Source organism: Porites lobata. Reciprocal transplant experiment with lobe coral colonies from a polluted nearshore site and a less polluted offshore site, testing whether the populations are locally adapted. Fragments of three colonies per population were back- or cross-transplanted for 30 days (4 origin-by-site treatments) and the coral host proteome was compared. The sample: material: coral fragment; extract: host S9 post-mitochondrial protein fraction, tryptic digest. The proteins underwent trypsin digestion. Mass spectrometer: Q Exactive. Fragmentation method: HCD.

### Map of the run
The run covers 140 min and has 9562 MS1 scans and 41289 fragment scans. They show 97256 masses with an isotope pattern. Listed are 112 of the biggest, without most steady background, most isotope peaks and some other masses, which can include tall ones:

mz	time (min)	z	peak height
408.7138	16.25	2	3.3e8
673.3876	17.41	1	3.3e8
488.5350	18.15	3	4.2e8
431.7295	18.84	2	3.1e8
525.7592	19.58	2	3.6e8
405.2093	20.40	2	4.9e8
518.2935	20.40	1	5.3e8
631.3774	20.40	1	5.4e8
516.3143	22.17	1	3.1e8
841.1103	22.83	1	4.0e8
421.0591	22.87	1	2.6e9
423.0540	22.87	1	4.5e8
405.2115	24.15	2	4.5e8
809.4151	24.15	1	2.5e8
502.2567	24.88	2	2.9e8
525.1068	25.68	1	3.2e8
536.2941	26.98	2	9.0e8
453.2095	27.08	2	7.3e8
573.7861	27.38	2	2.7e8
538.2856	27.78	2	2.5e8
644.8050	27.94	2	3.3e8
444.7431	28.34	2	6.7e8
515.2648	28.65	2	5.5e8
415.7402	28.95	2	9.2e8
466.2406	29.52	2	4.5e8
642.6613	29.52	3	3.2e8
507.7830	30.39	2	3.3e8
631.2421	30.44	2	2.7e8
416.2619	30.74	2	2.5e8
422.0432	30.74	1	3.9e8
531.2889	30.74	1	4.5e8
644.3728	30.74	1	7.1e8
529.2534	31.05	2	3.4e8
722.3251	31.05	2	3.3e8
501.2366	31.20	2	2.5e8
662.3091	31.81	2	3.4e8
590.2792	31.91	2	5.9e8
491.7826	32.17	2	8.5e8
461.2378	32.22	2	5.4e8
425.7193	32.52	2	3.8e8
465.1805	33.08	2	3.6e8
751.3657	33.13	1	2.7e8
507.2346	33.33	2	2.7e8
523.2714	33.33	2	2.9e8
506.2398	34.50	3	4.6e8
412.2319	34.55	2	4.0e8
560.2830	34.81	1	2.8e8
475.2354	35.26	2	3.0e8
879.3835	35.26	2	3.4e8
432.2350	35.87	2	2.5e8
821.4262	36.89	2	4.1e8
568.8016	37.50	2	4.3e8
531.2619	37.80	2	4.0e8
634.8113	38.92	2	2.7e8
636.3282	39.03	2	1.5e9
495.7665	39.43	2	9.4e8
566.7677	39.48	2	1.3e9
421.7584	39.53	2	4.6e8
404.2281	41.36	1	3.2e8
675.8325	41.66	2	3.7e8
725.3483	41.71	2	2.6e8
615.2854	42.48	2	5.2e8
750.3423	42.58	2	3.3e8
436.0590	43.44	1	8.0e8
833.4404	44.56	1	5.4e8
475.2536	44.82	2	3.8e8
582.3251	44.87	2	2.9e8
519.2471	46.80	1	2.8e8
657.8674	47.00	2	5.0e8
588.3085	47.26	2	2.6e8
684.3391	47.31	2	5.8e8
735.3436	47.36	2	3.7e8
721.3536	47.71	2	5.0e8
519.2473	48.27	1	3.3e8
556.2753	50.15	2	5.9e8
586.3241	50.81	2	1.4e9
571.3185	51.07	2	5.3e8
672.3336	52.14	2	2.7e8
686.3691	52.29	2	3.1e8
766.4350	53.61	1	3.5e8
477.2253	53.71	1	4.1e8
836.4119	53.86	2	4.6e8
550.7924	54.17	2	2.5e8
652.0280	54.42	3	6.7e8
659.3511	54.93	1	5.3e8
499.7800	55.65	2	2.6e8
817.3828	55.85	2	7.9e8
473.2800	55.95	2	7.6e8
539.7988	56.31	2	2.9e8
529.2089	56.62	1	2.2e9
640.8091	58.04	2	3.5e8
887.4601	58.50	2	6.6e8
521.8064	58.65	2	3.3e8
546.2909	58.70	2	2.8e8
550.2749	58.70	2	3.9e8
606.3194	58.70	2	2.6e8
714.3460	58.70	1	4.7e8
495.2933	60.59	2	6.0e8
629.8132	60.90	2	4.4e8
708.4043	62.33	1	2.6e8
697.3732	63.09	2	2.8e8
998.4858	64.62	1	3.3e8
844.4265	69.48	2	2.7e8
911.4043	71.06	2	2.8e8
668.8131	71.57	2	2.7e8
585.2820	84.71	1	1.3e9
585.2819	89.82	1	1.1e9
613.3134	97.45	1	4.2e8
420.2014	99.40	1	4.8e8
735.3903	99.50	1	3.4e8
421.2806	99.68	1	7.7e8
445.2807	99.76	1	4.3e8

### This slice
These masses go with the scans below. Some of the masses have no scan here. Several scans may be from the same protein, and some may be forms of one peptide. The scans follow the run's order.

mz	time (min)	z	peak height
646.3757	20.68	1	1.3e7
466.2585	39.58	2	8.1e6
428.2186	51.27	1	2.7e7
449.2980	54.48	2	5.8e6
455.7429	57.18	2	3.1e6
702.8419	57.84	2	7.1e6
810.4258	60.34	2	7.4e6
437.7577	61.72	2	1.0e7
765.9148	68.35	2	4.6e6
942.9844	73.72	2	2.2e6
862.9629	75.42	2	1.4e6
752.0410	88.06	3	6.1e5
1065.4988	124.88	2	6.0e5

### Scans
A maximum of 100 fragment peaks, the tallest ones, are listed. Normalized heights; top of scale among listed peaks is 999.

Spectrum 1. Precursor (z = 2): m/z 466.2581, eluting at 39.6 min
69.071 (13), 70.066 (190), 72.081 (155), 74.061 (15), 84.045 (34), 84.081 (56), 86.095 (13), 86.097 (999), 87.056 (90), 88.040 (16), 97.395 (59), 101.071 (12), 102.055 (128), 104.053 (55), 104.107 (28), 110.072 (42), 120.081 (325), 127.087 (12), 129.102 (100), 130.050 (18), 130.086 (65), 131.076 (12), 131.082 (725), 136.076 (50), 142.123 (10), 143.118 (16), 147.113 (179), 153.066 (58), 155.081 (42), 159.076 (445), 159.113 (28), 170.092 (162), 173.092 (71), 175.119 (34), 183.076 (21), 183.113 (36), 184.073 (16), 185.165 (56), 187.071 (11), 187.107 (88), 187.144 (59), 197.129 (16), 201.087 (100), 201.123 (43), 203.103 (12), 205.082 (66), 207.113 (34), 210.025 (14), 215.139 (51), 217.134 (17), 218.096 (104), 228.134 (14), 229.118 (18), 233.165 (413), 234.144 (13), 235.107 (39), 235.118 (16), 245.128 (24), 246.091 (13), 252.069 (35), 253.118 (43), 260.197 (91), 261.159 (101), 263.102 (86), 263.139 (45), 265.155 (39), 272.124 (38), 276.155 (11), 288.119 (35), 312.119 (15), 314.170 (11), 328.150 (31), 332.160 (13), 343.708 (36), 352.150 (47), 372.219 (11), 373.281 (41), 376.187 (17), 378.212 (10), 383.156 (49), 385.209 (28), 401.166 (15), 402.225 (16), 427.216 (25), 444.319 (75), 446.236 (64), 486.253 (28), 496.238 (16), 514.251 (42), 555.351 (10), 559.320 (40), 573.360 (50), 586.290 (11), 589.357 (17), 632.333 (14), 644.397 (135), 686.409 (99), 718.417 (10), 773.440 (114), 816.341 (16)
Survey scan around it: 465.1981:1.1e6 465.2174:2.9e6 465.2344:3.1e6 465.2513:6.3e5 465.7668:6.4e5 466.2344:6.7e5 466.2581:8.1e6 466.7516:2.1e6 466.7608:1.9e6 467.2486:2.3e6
Shortlist:
1. SAEAEALLK	high
From: Saccharopine dehydrogenase [NAD(+), L-lysine-forming] (PLOB_00028630, A0ABN8RYA3)
Matched peaks: 86.097 L/I immonium, 131.082 a2, 159.076 b2, 147.113 y1, 644.397 y6, 102.055 E immonium, 773.440 y7, 201.087 int. AE, 129.102 y1-H2O, 260.197 y2, 444.319 y4, 173.092 int. AE-CO, 130.086 y1-NH3, 84.081 K-NH3 immonium, 573.360 y5, 373.281 y3, 272.124 int. AEA, 288.119 b3, 84.045 E-H2O immonium, 385.209 int. AEAL, 183.076 int. AE-H2O, 401.166 int. AEAE, 314.170 int. EAL, 555.351 y5-H2O

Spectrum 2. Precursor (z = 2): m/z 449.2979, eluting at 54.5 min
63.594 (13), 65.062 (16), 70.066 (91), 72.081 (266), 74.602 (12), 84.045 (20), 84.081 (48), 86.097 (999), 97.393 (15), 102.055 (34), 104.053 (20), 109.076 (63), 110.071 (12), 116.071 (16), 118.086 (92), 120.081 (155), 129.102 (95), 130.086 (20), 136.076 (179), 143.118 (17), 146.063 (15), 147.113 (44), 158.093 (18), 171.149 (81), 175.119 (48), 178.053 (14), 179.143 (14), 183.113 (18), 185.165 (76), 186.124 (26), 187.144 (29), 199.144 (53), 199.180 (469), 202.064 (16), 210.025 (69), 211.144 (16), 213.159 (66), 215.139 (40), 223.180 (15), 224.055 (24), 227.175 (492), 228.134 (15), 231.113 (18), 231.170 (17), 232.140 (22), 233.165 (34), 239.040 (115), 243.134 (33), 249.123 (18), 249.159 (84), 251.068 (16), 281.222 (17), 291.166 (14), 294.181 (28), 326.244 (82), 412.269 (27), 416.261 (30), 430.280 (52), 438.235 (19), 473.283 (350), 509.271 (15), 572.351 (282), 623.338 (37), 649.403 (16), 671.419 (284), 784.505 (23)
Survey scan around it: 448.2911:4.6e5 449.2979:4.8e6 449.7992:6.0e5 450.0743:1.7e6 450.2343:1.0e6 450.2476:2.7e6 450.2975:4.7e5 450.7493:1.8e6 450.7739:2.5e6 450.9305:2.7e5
Shortlist:
1. ILVVGALGR	high
From: Saccharopine dehydrogenase [NAD(+), L-lysine-forming] (PLOB_00028630, A0ABN8RYA3)
Matched peaks: 86.097 L/I immonium, 227.175 b2, 199.180 a2, 473.283 y5, 671.419 y7, 572.351 y6, 72.081 V immonium, 326.244 b3, 171.149 int. VV-CO, 185.165 int. LV-CO, 213.159 int. LV, 199.144 int. VV, 175.119 y1, 416.261 y4, 784.505 y8, 232.140 y2, 158.093 y1-NH3, 228.134 int. VGA

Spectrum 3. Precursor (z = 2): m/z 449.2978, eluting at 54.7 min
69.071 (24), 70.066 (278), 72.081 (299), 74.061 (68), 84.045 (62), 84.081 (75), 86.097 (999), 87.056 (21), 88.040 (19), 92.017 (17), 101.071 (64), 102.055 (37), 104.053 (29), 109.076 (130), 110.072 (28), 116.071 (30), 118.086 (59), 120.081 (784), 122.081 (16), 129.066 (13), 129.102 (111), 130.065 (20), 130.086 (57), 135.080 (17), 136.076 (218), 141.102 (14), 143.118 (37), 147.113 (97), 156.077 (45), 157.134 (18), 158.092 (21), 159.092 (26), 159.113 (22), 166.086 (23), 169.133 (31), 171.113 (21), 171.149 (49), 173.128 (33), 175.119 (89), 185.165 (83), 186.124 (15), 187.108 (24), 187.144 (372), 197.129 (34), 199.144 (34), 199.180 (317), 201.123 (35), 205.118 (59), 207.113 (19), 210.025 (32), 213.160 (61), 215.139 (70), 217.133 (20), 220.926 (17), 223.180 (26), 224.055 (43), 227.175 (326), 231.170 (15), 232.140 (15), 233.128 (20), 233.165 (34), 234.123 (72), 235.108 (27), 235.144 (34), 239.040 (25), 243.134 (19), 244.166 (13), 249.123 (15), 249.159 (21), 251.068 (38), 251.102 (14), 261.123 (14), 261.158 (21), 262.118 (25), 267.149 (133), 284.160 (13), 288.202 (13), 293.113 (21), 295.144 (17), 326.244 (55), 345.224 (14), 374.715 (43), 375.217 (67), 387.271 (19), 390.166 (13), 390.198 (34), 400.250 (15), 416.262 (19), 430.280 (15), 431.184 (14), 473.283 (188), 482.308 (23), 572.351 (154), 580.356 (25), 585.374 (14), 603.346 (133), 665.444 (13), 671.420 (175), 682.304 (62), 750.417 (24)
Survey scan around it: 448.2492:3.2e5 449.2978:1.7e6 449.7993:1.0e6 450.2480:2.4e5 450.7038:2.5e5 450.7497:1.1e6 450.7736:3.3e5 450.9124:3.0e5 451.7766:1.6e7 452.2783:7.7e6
Same precursor as scan 2 and at about the same time. The peaks in common include scan 2's b2, b3, y1, y2, y4, y5, y6 and y7.
Shortlist:
1. ILVVGALGR	fairly high
From: Saccharopine dehydrogenase [NAD(+), L-lysine-forming] (PLOB_00028630, A0ABN8RYA3)
Matched peaks: 86.097 L/I immonium, 227.175 b2, 199.180 a2, 72.081 V immonium, 473.283 y5, 671.420 y7, 572.351 y6, 175.119 y1, 326.244 b3, 158.092 y1-NH3, 416.262 y4, 232.140 y2, 345.224 y3

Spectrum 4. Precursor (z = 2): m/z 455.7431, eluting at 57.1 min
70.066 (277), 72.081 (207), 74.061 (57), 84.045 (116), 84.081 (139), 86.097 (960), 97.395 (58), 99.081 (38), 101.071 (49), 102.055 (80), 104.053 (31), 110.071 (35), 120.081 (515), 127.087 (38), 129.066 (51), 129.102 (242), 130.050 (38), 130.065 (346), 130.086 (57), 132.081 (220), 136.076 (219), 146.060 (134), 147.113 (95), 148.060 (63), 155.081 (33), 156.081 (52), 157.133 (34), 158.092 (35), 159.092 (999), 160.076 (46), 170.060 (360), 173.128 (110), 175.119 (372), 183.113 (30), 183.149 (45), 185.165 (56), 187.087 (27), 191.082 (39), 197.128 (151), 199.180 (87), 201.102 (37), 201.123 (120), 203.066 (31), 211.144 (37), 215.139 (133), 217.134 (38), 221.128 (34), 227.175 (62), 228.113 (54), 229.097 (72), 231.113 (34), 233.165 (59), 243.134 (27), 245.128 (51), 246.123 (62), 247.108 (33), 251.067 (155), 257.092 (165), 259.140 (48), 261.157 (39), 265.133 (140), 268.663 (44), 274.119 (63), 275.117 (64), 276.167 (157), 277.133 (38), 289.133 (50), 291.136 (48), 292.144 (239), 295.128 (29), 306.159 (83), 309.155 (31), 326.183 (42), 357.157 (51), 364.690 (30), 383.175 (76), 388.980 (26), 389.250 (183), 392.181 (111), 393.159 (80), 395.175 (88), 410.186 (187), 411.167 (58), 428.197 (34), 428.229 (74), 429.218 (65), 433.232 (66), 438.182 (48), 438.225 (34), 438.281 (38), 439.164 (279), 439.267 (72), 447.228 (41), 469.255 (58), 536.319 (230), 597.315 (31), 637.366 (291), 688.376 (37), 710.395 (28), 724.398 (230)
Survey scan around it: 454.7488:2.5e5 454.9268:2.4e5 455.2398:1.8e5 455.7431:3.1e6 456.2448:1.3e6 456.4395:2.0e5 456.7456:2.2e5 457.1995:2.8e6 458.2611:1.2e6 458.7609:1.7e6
Shortlist:
1. WSTFLTR	high
From: Acid ceramidase (PLOB_00018416, A0ABN8RH49)
Matched peaks: 159.092 W immonium, 86.097 L/I immonium, 120.081 F immonium, 175.119 y1, 637.366 y5, 536.319 y4, 724.398 y6, 389.250 y3, 276.167 y2, 274.119 b2, 246.123 a2, 74.061 T immonium, 357.157 b3-H2O, 259.140 y2-NH3, 268.663 y4(2+), 447.228 p-NH3(2+), 158.092 y1-NH3

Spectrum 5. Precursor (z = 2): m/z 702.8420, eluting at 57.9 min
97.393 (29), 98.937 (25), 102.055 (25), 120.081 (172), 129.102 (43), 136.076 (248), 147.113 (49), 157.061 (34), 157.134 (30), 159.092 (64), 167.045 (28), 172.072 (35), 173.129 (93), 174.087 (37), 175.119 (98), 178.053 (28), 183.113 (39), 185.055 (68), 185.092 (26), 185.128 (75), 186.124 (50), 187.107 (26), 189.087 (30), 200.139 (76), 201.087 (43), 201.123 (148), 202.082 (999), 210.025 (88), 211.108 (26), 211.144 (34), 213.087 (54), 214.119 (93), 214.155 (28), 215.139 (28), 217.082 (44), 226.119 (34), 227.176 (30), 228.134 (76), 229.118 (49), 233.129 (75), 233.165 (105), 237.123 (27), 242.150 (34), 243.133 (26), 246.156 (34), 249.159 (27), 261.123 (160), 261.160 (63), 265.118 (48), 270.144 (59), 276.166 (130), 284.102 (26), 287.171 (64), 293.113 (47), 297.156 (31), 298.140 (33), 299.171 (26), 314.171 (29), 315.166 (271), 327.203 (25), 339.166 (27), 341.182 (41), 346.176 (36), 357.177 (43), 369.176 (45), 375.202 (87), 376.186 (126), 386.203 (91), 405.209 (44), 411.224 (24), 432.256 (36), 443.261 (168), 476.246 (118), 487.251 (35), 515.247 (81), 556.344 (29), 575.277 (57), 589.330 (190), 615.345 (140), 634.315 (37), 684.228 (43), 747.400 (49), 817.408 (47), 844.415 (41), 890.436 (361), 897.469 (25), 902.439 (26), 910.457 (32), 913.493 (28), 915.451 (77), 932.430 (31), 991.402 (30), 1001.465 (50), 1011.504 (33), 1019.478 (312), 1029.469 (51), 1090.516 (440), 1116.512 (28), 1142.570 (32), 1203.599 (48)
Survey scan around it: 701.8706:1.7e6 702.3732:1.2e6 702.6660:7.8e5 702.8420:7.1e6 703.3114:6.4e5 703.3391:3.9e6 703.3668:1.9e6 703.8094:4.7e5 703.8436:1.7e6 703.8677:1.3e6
Shortlist:
1. SNIAEWDIAETR	high
From: Saccharopine dehydrogenase [NAD(+), L-lysine-forming] (PLOB_00028630, A0ABN8RYA3)
Matched peaks: 202.082 b2, 1090.516 y9, 890.436 y7, 1019.478 y8, 315.166 b3, 589.330 y5, 201.123 int. DI-CO, 276.166 y2, 476.246 y4, 175.119 y1, 386.203 b4, 515.247 b5, 200.139 int. NI-CO, 228.134 int. NI, 185.128 int. IA, 185.055 b2-NH3, 287.171 a3, 159.092 W immonium, 1001.465 y8-H2O, 229.118 int. DI, 1203.599 y10, 369.176 b4-NH3, 405.209 y3, 201.087 int. AE, 174.087 a2, 487.251 a5, 298.140 b3-NH3, 297.156 b3-H2O, 157.134 int. IA-CO, 314.171 int. IAE, 299.171 int. NIA, 102.055 E immonium

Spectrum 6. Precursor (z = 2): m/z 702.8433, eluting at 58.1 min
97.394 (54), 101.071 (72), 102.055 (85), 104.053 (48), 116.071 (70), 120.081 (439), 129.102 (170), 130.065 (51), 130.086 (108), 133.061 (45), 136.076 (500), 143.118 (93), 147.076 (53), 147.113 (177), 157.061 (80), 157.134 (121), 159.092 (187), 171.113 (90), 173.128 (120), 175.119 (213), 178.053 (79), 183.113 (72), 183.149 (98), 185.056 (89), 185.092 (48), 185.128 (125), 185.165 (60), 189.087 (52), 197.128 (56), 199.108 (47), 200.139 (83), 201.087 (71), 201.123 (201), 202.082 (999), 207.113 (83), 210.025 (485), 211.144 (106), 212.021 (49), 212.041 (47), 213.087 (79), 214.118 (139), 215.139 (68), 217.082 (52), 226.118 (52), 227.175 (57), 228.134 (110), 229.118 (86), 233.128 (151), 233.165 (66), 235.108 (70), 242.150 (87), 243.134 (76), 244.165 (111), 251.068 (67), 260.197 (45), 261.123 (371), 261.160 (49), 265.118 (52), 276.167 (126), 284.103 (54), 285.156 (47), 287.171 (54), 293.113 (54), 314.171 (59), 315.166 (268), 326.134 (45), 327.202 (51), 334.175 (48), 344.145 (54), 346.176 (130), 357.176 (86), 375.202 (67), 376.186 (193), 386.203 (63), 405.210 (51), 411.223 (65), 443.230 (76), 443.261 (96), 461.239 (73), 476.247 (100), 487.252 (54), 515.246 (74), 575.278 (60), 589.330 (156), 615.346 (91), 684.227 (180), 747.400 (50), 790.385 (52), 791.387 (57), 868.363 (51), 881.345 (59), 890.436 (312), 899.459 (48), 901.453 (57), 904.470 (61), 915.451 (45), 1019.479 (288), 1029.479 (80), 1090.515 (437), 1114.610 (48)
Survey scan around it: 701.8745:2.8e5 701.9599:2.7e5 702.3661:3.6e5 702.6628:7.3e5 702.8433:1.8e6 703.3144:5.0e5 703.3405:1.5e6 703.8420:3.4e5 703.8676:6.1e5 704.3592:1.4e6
The same precursor as scan 5 and at about the same time. Recurring here: that scan's y1, y2, y3, y4, y5, y7, y8 and y9.
Shortlist:
1. SNIAEWDIAETR	high
From: Saccharopine dehydrogenase [NAD(+), L-lysine-forming] (PLOB_00028630, A0ABN8RYA3)
Matched peaks: 202.082 b2, 1090.515 y9, 890.436 y7, 1019.479 y8, 315.166 b3, 175.119 y1, 159.092 W immonium, 589.330 y5, 276.167 y2, 476.247 y4, 185.056 b2-NH3, 102.055 E immonium, 515.246 b5, 386.203 b4, 314.171 int. IAE, 487.252 a5, 287.171 a3, 405.210 y3

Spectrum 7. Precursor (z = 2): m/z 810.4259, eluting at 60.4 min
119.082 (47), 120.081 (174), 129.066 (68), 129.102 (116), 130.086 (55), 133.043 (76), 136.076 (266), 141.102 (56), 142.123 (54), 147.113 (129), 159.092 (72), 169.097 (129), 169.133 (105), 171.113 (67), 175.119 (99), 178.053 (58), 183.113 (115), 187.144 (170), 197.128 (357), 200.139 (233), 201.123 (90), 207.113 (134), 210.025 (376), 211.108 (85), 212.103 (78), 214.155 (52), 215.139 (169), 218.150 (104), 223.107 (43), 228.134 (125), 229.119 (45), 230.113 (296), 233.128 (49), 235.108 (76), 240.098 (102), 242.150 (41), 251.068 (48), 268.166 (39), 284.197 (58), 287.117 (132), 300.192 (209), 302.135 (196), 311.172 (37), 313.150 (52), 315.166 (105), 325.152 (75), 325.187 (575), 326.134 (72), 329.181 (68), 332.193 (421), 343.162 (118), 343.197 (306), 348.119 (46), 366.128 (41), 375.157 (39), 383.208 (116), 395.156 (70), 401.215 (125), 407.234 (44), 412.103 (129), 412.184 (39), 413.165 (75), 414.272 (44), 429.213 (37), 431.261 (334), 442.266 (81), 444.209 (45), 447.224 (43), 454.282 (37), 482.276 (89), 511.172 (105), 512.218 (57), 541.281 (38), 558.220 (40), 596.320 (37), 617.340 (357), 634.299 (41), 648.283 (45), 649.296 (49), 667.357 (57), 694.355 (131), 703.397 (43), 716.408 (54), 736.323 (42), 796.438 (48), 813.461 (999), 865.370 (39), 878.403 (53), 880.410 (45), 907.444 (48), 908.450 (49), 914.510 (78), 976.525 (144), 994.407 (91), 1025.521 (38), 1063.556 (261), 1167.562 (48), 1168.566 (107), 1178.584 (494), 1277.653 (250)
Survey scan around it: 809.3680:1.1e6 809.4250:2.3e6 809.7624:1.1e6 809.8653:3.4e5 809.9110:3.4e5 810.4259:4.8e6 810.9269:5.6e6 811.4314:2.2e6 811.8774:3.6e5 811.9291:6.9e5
Shortlist:
1. LTQVDSYPVWVNAK	high
From: Saccharopine dehydrogenase [NAD(+), L-lysine-forming] (PLOB_00028630, A0ABN8RYA3)
Matched peaks: 813.461 y7, 325.187 b3-H2O, 1178.584 y10, 332.193 y3, 197.128 b2-H2O, 617.340 y5, 431.261 y4, 343.197 b3, 230.113 int. TQ, 136.076 Y immonium, 1063.556 y9, 1277.653 y11, 200.139 y2-H2O, 302.135 int. VDS, 187.144 a2, 215.139 b2, 976.525 y8, 694.355 y12-H2O(2+), 147.113 y1, 228.134 int. QV, 343.162 int. QVD, 129.102 y1-H2O, 383.208 int. PVW, 315.166 y3-NH3, 218.150 y2, 201.123 y2-NH3, 482.276 int. PVWV, 442.266 b4, 212.103 int. TQ-H2O, 159.092 W immonium, 329.181 int. TQV, 667.357 int. PVWVNA, 130.086 y1-NH3, 716.408 y6, 796.438 y7-NH3, 348.119 int. DSY-H2O, 444.209 int. TQVD, 414.272 a4, 407.234 y7(2+), 447.224 int. SYPV, 366.128 int. DSY, 311.172 int. TQV-H2O, 596.320 int. PVWVN

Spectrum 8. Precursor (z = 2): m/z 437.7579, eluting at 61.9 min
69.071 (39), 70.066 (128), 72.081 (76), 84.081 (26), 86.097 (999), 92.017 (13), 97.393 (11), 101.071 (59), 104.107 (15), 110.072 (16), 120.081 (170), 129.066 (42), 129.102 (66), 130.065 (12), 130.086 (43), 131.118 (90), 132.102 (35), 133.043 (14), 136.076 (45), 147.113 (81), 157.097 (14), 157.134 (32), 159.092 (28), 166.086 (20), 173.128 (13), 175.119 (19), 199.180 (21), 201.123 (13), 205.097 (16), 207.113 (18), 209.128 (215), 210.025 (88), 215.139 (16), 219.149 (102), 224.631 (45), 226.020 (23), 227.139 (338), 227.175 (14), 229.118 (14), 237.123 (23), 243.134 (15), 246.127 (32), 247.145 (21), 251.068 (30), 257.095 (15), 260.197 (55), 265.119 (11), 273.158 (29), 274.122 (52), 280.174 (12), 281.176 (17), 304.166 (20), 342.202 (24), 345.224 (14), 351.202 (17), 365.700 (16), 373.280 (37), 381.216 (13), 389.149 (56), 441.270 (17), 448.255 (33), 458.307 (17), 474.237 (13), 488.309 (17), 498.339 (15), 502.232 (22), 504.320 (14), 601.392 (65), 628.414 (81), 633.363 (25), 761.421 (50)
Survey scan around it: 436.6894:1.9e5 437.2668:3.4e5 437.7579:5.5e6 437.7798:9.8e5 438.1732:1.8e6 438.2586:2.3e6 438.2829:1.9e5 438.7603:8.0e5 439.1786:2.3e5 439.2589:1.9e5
Shortlist:
1. IC(cam)LDILK	fairly high
From: UBC core domain-containing protein (PLOB_00006810, A0ABN8QHH7)
Matched peaks: 86.097 L/I immonium, 147.113 y1, 129.102 y1-H2O, 601.392 y5, 389.149 int. C(cam)LD, 260.197 y2, 274.122 b2, 761.421 y6, 130.086 y1-NH3, 373.280 y3, 246.127 a2, 84.081 K-NH3 immonium, 342.202 int. LDI, 502.232 b4, 488.309 y4, 133.043 C(cam) immonium, 381.216 y6(2+), 474.237 a4

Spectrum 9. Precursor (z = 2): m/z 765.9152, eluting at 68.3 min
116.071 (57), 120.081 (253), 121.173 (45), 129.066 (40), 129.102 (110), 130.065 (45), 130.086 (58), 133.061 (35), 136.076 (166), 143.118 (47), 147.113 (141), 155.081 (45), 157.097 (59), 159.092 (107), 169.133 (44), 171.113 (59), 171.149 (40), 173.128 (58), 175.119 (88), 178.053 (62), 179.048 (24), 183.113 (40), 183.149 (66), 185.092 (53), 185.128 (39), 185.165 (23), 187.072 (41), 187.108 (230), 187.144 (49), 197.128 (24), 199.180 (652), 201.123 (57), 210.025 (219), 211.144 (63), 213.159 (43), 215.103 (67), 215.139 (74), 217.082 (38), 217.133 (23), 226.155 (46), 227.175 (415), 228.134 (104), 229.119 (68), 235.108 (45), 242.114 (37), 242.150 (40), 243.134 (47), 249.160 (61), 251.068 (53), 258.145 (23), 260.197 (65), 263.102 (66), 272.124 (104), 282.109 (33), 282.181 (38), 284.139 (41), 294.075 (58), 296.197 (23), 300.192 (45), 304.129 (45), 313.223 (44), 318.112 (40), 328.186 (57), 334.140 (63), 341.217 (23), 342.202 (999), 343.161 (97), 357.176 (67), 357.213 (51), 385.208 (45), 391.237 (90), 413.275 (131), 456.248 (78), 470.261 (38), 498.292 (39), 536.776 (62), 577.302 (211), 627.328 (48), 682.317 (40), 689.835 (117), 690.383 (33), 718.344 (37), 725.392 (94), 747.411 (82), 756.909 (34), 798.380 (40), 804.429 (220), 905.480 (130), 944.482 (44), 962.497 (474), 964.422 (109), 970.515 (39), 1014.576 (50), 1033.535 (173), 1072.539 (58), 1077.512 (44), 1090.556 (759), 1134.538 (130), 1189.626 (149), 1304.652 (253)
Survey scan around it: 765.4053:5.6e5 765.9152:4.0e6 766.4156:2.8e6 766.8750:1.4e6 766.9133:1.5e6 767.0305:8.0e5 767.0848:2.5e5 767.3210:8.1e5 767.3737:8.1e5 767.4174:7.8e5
Shortlist:
1. ILDVGAGTGGIGEMLK	high
From: Methyltransferase type 11 domain-containing protein (PLOB_00034782, A0ABN8P2K6)
Matched peaks: 342.202 b3, 1090.556 y12, 199.180 a2, 962.497 y10, 227.175 b2, 1304.652 y14, 187.108 int. DV-CO, 804.429 y8, 577.302 y5, 1033.535 y11, 1189.626 y13, 147.113 y1, 905.480 y9, 129.102 y1-H2O, 228.134 int. VGA, 272.124 int. DVG, 343.161 int. DVGA, 391.237 y3, 747.411 y7, 229.119 int. LD, 357.176 int. GIGE, 215.103 int. DV, 260.197 y2, 536.776 y12-H2O(2+), 171.113 int. GI, 157.097 int. VG, 130.086 y1-NH3, 1072.539 y12-H2O, 201.123 int. LD-CO, 328.186 int. LDV, 143.118 int. GI-CO, 385.208 int. LDVG, 944.482 y10-H2O, 187.072 int. GE, 129.066 int. GA, 318.112 int. GEM, 498.292 b5, 756.909 p-H2O(2+), 690.383 y6

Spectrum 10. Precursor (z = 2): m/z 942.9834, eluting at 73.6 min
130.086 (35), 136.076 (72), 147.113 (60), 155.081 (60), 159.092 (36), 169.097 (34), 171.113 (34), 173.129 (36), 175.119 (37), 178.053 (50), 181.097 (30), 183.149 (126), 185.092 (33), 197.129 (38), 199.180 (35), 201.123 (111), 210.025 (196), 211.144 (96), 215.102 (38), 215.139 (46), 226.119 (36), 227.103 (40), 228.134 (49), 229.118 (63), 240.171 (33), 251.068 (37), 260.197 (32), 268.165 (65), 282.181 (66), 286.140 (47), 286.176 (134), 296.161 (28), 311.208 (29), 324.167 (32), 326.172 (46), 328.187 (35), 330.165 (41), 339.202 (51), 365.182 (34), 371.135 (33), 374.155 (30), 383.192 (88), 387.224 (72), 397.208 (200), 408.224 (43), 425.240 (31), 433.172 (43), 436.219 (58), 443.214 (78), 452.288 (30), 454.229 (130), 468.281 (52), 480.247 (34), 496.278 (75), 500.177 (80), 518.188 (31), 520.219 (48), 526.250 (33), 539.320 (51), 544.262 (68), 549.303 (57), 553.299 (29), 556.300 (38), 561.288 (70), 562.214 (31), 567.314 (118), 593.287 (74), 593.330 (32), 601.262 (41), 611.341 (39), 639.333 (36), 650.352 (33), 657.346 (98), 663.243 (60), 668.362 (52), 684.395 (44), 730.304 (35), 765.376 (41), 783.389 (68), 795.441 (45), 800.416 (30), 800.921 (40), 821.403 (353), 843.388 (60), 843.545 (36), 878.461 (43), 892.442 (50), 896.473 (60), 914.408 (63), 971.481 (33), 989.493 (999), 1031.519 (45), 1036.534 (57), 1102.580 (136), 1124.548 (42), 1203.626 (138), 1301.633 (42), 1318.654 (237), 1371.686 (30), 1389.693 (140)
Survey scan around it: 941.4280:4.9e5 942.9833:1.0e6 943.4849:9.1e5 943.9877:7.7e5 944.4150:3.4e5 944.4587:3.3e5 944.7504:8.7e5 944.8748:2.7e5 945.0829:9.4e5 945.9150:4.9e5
Shortlist:
1. DLGPLADTLPAPYGDEIK	high
From: Acid ceramidase (PLOB_00018416, A0ABN8RH49)
Matched peaks: 989.493 y9, 821.403 y7, 1318.654 y12, 397.208 int. PLAD, 1389.693 y13, 1203.626 y11, 1102.580 y10, 183.149 int. PL-CO, 567.314 b6, 201.123 a2, 211.144 int. PL, 383.192 b4, 496.278 b5, 136.076 Y immonium, 561.288 y5, 544.262 y5-NH3, 783.389 b8, 282.181 int. PLA, 268.165 int. LGP, 229.118 b2, 147.113 y1, 896.473 b9, 155.081 int. GP, 549.303 b6-H2O, 468.281 a5, 339.202 int. GPLA, 539.320 a6, 892.442 y8, 286.140 b3, 215.139 int. TL, 878.461 b9-H2O, 433.172 int. PYGD, 1301.633 y12-NH3, 765.376 b8-H2O, 601.262 int. PAPYGD, 330.165 int. DTL, 800.921 y15(2+)+i, 611.341 int. PLADTL, 197.129 int. TL-H2O, 130.086 y1-NH3, 365.182 b4-H2O, 169.097 int. PA, 171.113 int. LG, 971.481 y9-H2O, 260.197 y2, 562.214 int. PYGDE, 1371.686 y13-H2O, 800.416 y15(2+)

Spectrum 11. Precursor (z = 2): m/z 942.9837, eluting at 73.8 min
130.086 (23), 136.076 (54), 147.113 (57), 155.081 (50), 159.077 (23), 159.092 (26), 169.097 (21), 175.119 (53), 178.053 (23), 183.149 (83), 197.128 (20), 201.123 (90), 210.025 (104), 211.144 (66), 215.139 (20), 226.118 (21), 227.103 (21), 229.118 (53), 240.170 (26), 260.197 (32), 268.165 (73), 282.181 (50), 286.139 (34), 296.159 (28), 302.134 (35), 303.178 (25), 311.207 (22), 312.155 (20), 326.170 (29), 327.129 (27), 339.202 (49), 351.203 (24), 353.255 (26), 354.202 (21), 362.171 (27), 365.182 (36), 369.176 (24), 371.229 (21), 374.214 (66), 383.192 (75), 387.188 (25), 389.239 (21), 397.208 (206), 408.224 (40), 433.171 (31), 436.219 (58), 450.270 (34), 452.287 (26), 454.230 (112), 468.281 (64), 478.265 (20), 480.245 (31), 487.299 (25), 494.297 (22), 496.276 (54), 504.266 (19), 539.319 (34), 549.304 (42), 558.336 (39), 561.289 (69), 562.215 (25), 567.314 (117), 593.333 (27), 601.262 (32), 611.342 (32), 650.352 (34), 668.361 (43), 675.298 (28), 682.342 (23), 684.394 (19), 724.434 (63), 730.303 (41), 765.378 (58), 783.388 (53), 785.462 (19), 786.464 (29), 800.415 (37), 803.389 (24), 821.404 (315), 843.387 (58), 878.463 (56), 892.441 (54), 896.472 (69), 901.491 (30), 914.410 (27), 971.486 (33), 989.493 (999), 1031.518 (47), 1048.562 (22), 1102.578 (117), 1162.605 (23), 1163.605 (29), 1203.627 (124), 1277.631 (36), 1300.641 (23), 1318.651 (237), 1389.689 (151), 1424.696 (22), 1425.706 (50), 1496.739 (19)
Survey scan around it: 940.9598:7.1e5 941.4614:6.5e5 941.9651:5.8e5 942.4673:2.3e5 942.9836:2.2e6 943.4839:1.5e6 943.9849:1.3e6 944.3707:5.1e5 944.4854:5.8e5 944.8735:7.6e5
Same precursor as scan 10 and at about the same time. Shared peaks include scan 10's y7, y8, y9, y10, y11, y12, y13 and y15(2+).
Shortlist:
1. DLGPLADTLPAPYGDEIK	high
From: Acid ceramidase (PLOB_00018416, A0ABN8RH49)
Matched peaks: 989.493 y9, 821.404 y7, 1318.651 y12, 397.208 int. PLAD, 1389.689 y13, 1203.627 y11, 567.314 b6, 1102.578 y10, 201.123 a2, 183.149 int. PL-CO, 383.192 b4, 268.165 int. LGP, 896.472 b9, 561.289 y5, 211.144 int. PL, 468.281 a5, 765.378 b8-H2O, 147.113 y1, 878.463 b9-H2O, 496.276 b5, 136.076 Y immonium, 892.441 y8, 783.388 b8, 229.118 b2, 282.181 int. PLA, 155.081 int. GP, 339.202 int. GPLA, 549.304 b6-H2O, 800.415 y15(2+), 365.182 b4-H2O, 286.139 b3, 539.319 a6, 971.486 y9-H2O, 601.262 int. PAPYGD, 260.197 y2, 611.342 int. PLADTL, 433.171 int. PYGD, 675.298 int. PYGDEI, 562.215 int. PYGDE, 803.389 y7-H2O, 130.086 y1-NH3, 1300.641 y12-H2O, 682.342 b7, 371.229 y3-H2O, 389.239 y3, 169.097 int. PA, 197.128 int. TL-H2O, 215.139 int. TL, 478.265 b5-H2O, 1496.739 b15, 504.266 y4

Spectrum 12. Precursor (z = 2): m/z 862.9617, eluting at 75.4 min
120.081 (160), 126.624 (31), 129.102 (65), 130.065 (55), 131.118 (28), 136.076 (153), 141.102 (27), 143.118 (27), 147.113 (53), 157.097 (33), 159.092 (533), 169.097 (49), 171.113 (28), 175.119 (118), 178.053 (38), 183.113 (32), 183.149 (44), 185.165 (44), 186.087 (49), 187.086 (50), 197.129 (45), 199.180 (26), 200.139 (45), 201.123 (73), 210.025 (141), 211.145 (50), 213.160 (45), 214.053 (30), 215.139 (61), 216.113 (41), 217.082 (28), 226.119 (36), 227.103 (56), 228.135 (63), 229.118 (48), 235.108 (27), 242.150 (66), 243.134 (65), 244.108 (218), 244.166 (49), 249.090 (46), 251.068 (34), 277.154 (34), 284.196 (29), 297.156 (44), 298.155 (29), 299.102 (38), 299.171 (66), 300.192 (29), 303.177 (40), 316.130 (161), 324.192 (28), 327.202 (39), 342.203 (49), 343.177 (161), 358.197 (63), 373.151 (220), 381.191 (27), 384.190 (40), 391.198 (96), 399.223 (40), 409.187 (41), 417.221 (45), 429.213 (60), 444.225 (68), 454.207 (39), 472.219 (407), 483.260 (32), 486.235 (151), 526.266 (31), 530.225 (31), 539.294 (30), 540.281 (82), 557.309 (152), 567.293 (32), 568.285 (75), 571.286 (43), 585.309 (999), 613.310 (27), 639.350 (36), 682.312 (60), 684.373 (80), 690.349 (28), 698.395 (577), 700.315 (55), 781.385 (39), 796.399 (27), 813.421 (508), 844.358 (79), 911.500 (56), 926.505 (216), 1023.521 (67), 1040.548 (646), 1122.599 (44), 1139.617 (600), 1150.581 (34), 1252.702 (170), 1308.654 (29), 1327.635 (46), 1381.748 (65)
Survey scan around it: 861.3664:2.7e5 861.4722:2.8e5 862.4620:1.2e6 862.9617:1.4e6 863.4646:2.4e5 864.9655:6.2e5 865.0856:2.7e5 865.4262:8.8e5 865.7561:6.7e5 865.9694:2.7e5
Shortlist:
1. VGWEIVNLDLPANQR at M+1	high
From: Acid ceramidase (PLOB_00018416, A0ABN8RH49)
Matched peaks: 585.309 b5, 1040.548 y9, 1139.617 b10, 698.395 y6, 159.092 W immonium, 813.421 y7, 472.219 b4, 373.151 int. GWE, 244.108 int. GW, 926.505 y8, 1252.702 y11, 316.130 int. WE, 343.177 b3, 557.309 a5, 486.235 int. GWEI, 175.119 y1, 684.373 b6, 568.285 y5-NH3, 201.123 int. LD-CO, 444.225 a4, 1023.521 y9-NH3, 129.102 a2, 243.134 int. EI, 1381.748 y12, 228.135 int. NL, 215.139 int. EI-CO, 429.213 int. WEI, 911.500 b8, 211.145 int. LP, 186.087 int. AN, 169.097 int. PA, 342.203 int. EIV, 229.118 int. LD, 417.221 y3, 213.160 int. IV, 200.139 int. NL-CO, 185.165 int. IV-CO, 183.149 int. LP-CO, 216.113 int. GW-CO, 303.177 y2, 327.202 int. IVN, 781.385 b7-NH3, 454.207 b4-H2O, 157.097 b2, 567.293 b5-H2O, 324.192 int. EIV-H2O, 141.102 int. PA-CO, 796.399 y7-NH3

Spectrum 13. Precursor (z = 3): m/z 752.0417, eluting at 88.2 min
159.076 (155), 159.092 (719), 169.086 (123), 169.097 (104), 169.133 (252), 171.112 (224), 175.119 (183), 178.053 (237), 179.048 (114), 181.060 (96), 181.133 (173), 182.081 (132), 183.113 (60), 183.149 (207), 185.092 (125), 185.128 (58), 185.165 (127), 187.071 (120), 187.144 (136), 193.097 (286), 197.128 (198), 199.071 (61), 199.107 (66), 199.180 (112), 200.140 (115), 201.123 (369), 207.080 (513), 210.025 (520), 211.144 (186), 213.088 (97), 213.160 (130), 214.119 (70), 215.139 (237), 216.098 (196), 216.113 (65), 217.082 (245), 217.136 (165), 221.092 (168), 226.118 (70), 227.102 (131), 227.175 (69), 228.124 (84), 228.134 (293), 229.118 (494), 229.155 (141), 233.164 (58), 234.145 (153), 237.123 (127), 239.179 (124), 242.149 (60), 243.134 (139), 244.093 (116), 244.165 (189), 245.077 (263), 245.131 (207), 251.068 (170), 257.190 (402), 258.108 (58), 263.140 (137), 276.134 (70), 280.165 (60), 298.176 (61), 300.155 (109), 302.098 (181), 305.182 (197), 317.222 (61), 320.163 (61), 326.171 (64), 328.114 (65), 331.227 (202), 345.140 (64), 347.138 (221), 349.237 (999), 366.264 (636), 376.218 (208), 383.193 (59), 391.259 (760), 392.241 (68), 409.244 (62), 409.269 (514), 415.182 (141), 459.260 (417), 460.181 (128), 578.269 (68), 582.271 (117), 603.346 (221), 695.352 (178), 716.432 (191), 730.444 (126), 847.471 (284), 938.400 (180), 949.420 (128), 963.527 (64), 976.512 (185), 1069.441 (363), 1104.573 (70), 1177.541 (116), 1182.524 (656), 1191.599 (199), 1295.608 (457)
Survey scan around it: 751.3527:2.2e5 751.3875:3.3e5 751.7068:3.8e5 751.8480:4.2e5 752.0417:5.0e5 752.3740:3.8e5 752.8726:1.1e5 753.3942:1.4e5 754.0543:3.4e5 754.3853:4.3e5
Shortlist:
1. GYTNVDALDISQEMLNLAASK at M+1	fairly high
From: Methyltransferase type 11 domain-containing protein (PLOB_00034782, A0ABN8P2K6)
Matched peaks: 193.097 a2, 847.471 y8, 603.346 y6, 376.218 y4, 1191.599 y11, 305.182 y3, 716.432 y7, 976.512 y9, 221.092 b2, 234.145 y2, 949.420 b9, 1104.573 y10

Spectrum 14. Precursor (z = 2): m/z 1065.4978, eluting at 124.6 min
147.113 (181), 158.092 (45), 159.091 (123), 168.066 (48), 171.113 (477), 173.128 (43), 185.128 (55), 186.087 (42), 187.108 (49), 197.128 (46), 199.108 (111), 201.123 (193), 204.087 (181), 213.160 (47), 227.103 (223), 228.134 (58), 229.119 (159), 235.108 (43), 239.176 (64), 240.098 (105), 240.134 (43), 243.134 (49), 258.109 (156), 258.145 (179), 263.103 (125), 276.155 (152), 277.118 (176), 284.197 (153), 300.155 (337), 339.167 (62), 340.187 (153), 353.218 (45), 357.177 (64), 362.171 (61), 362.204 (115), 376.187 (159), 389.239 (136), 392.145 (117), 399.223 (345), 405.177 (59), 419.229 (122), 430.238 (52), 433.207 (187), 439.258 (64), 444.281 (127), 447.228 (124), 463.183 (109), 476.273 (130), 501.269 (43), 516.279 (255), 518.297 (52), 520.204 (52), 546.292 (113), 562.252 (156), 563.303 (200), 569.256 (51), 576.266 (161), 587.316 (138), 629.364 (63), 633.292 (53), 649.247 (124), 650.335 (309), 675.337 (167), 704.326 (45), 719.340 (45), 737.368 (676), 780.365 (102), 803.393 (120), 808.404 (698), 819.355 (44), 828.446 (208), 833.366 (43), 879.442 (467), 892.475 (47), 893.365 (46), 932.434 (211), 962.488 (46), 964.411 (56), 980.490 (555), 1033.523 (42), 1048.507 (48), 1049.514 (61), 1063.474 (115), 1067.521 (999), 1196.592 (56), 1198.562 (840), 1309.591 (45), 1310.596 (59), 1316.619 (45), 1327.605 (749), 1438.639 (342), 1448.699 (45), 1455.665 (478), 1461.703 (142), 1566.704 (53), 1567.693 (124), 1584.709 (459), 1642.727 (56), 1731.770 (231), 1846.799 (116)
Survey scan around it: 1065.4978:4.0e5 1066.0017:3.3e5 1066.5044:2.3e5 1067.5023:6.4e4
Shortlist: not identified

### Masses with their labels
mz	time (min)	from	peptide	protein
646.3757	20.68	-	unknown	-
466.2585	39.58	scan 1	SAEAEALLK	Saccharopine dehydrogenase [NAD(+), L-lysine-forming] (A0ABN8RYA3)
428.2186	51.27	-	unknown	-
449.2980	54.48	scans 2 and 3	ILVVGALGR	Saccharopine dehydrogenase [NAD(+), L-lysine-forming] (A0ABN8RYA3)
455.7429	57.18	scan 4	WSTFLTR	Acid ceramidase (A0ABN8RH49)
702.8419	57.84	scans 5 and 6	SNIAEWDIAETR	Saccharopine dehydrogenase [NAD(+), L-lysine-forming] (A0ABN8RYA3)
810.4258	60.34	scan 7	LTQVDSYPVWVNAK	Saccharopine dehydrogenase [NAD(+), L-lysine-forming] (A0ABN8RYA3)
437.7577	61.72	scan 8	IC(cam)LDILK	UBC core domain-containing protein (A0ABN8QHH7)
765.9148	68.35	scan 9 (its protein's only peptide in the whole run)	ILDVGAGTGGIGEMLK	Methyltransferase type 11 domain-containing protein (A0ABN8P2K6) (rests on one peptide)
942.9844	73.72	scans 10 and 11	DLGPLADTLPAPYGDEIK	Acid ceramidase (A0ABN8RH49)
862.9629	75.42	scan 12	VGWEIVNLDLPANQR at M+1	Acid ceramidase (A0ABN8RH49)
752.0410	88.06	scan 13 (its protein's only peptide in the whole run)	GYTNVDALDISQEMLNLAASK at M+1	Methyltransferase type 11 domain-containing protein (A0ABN8P2K6) (rests on one peptide)
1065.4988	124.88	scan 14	unknown	-

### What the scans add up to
- Scans 1, 2, 3, 5, 6 and 7: 4 peptides of Saccharopine dehydrogenase [NAD(+), L-lysine-forming] (PLOB_00028630, A0ABN8RYA3). These scans cover residues 418-426, 443-454, 567-580 and 587-595 of its 596 residues.
- Scans 4, 10, 11 and 12: 3 peptides of Acid ceramidase (PLOB_00018416, A0ABN8RH49). These scans cover residues 39-53, 91-108 and 239-245 of its 386 residues.
- Scans 9 and 13: 2 peptides of Methyltransferase type 11 domain-containing protein (PLOB_00034782, A0ABN8P2K6). These scans cover residues 133-148 and 151-171 of its 287 residues.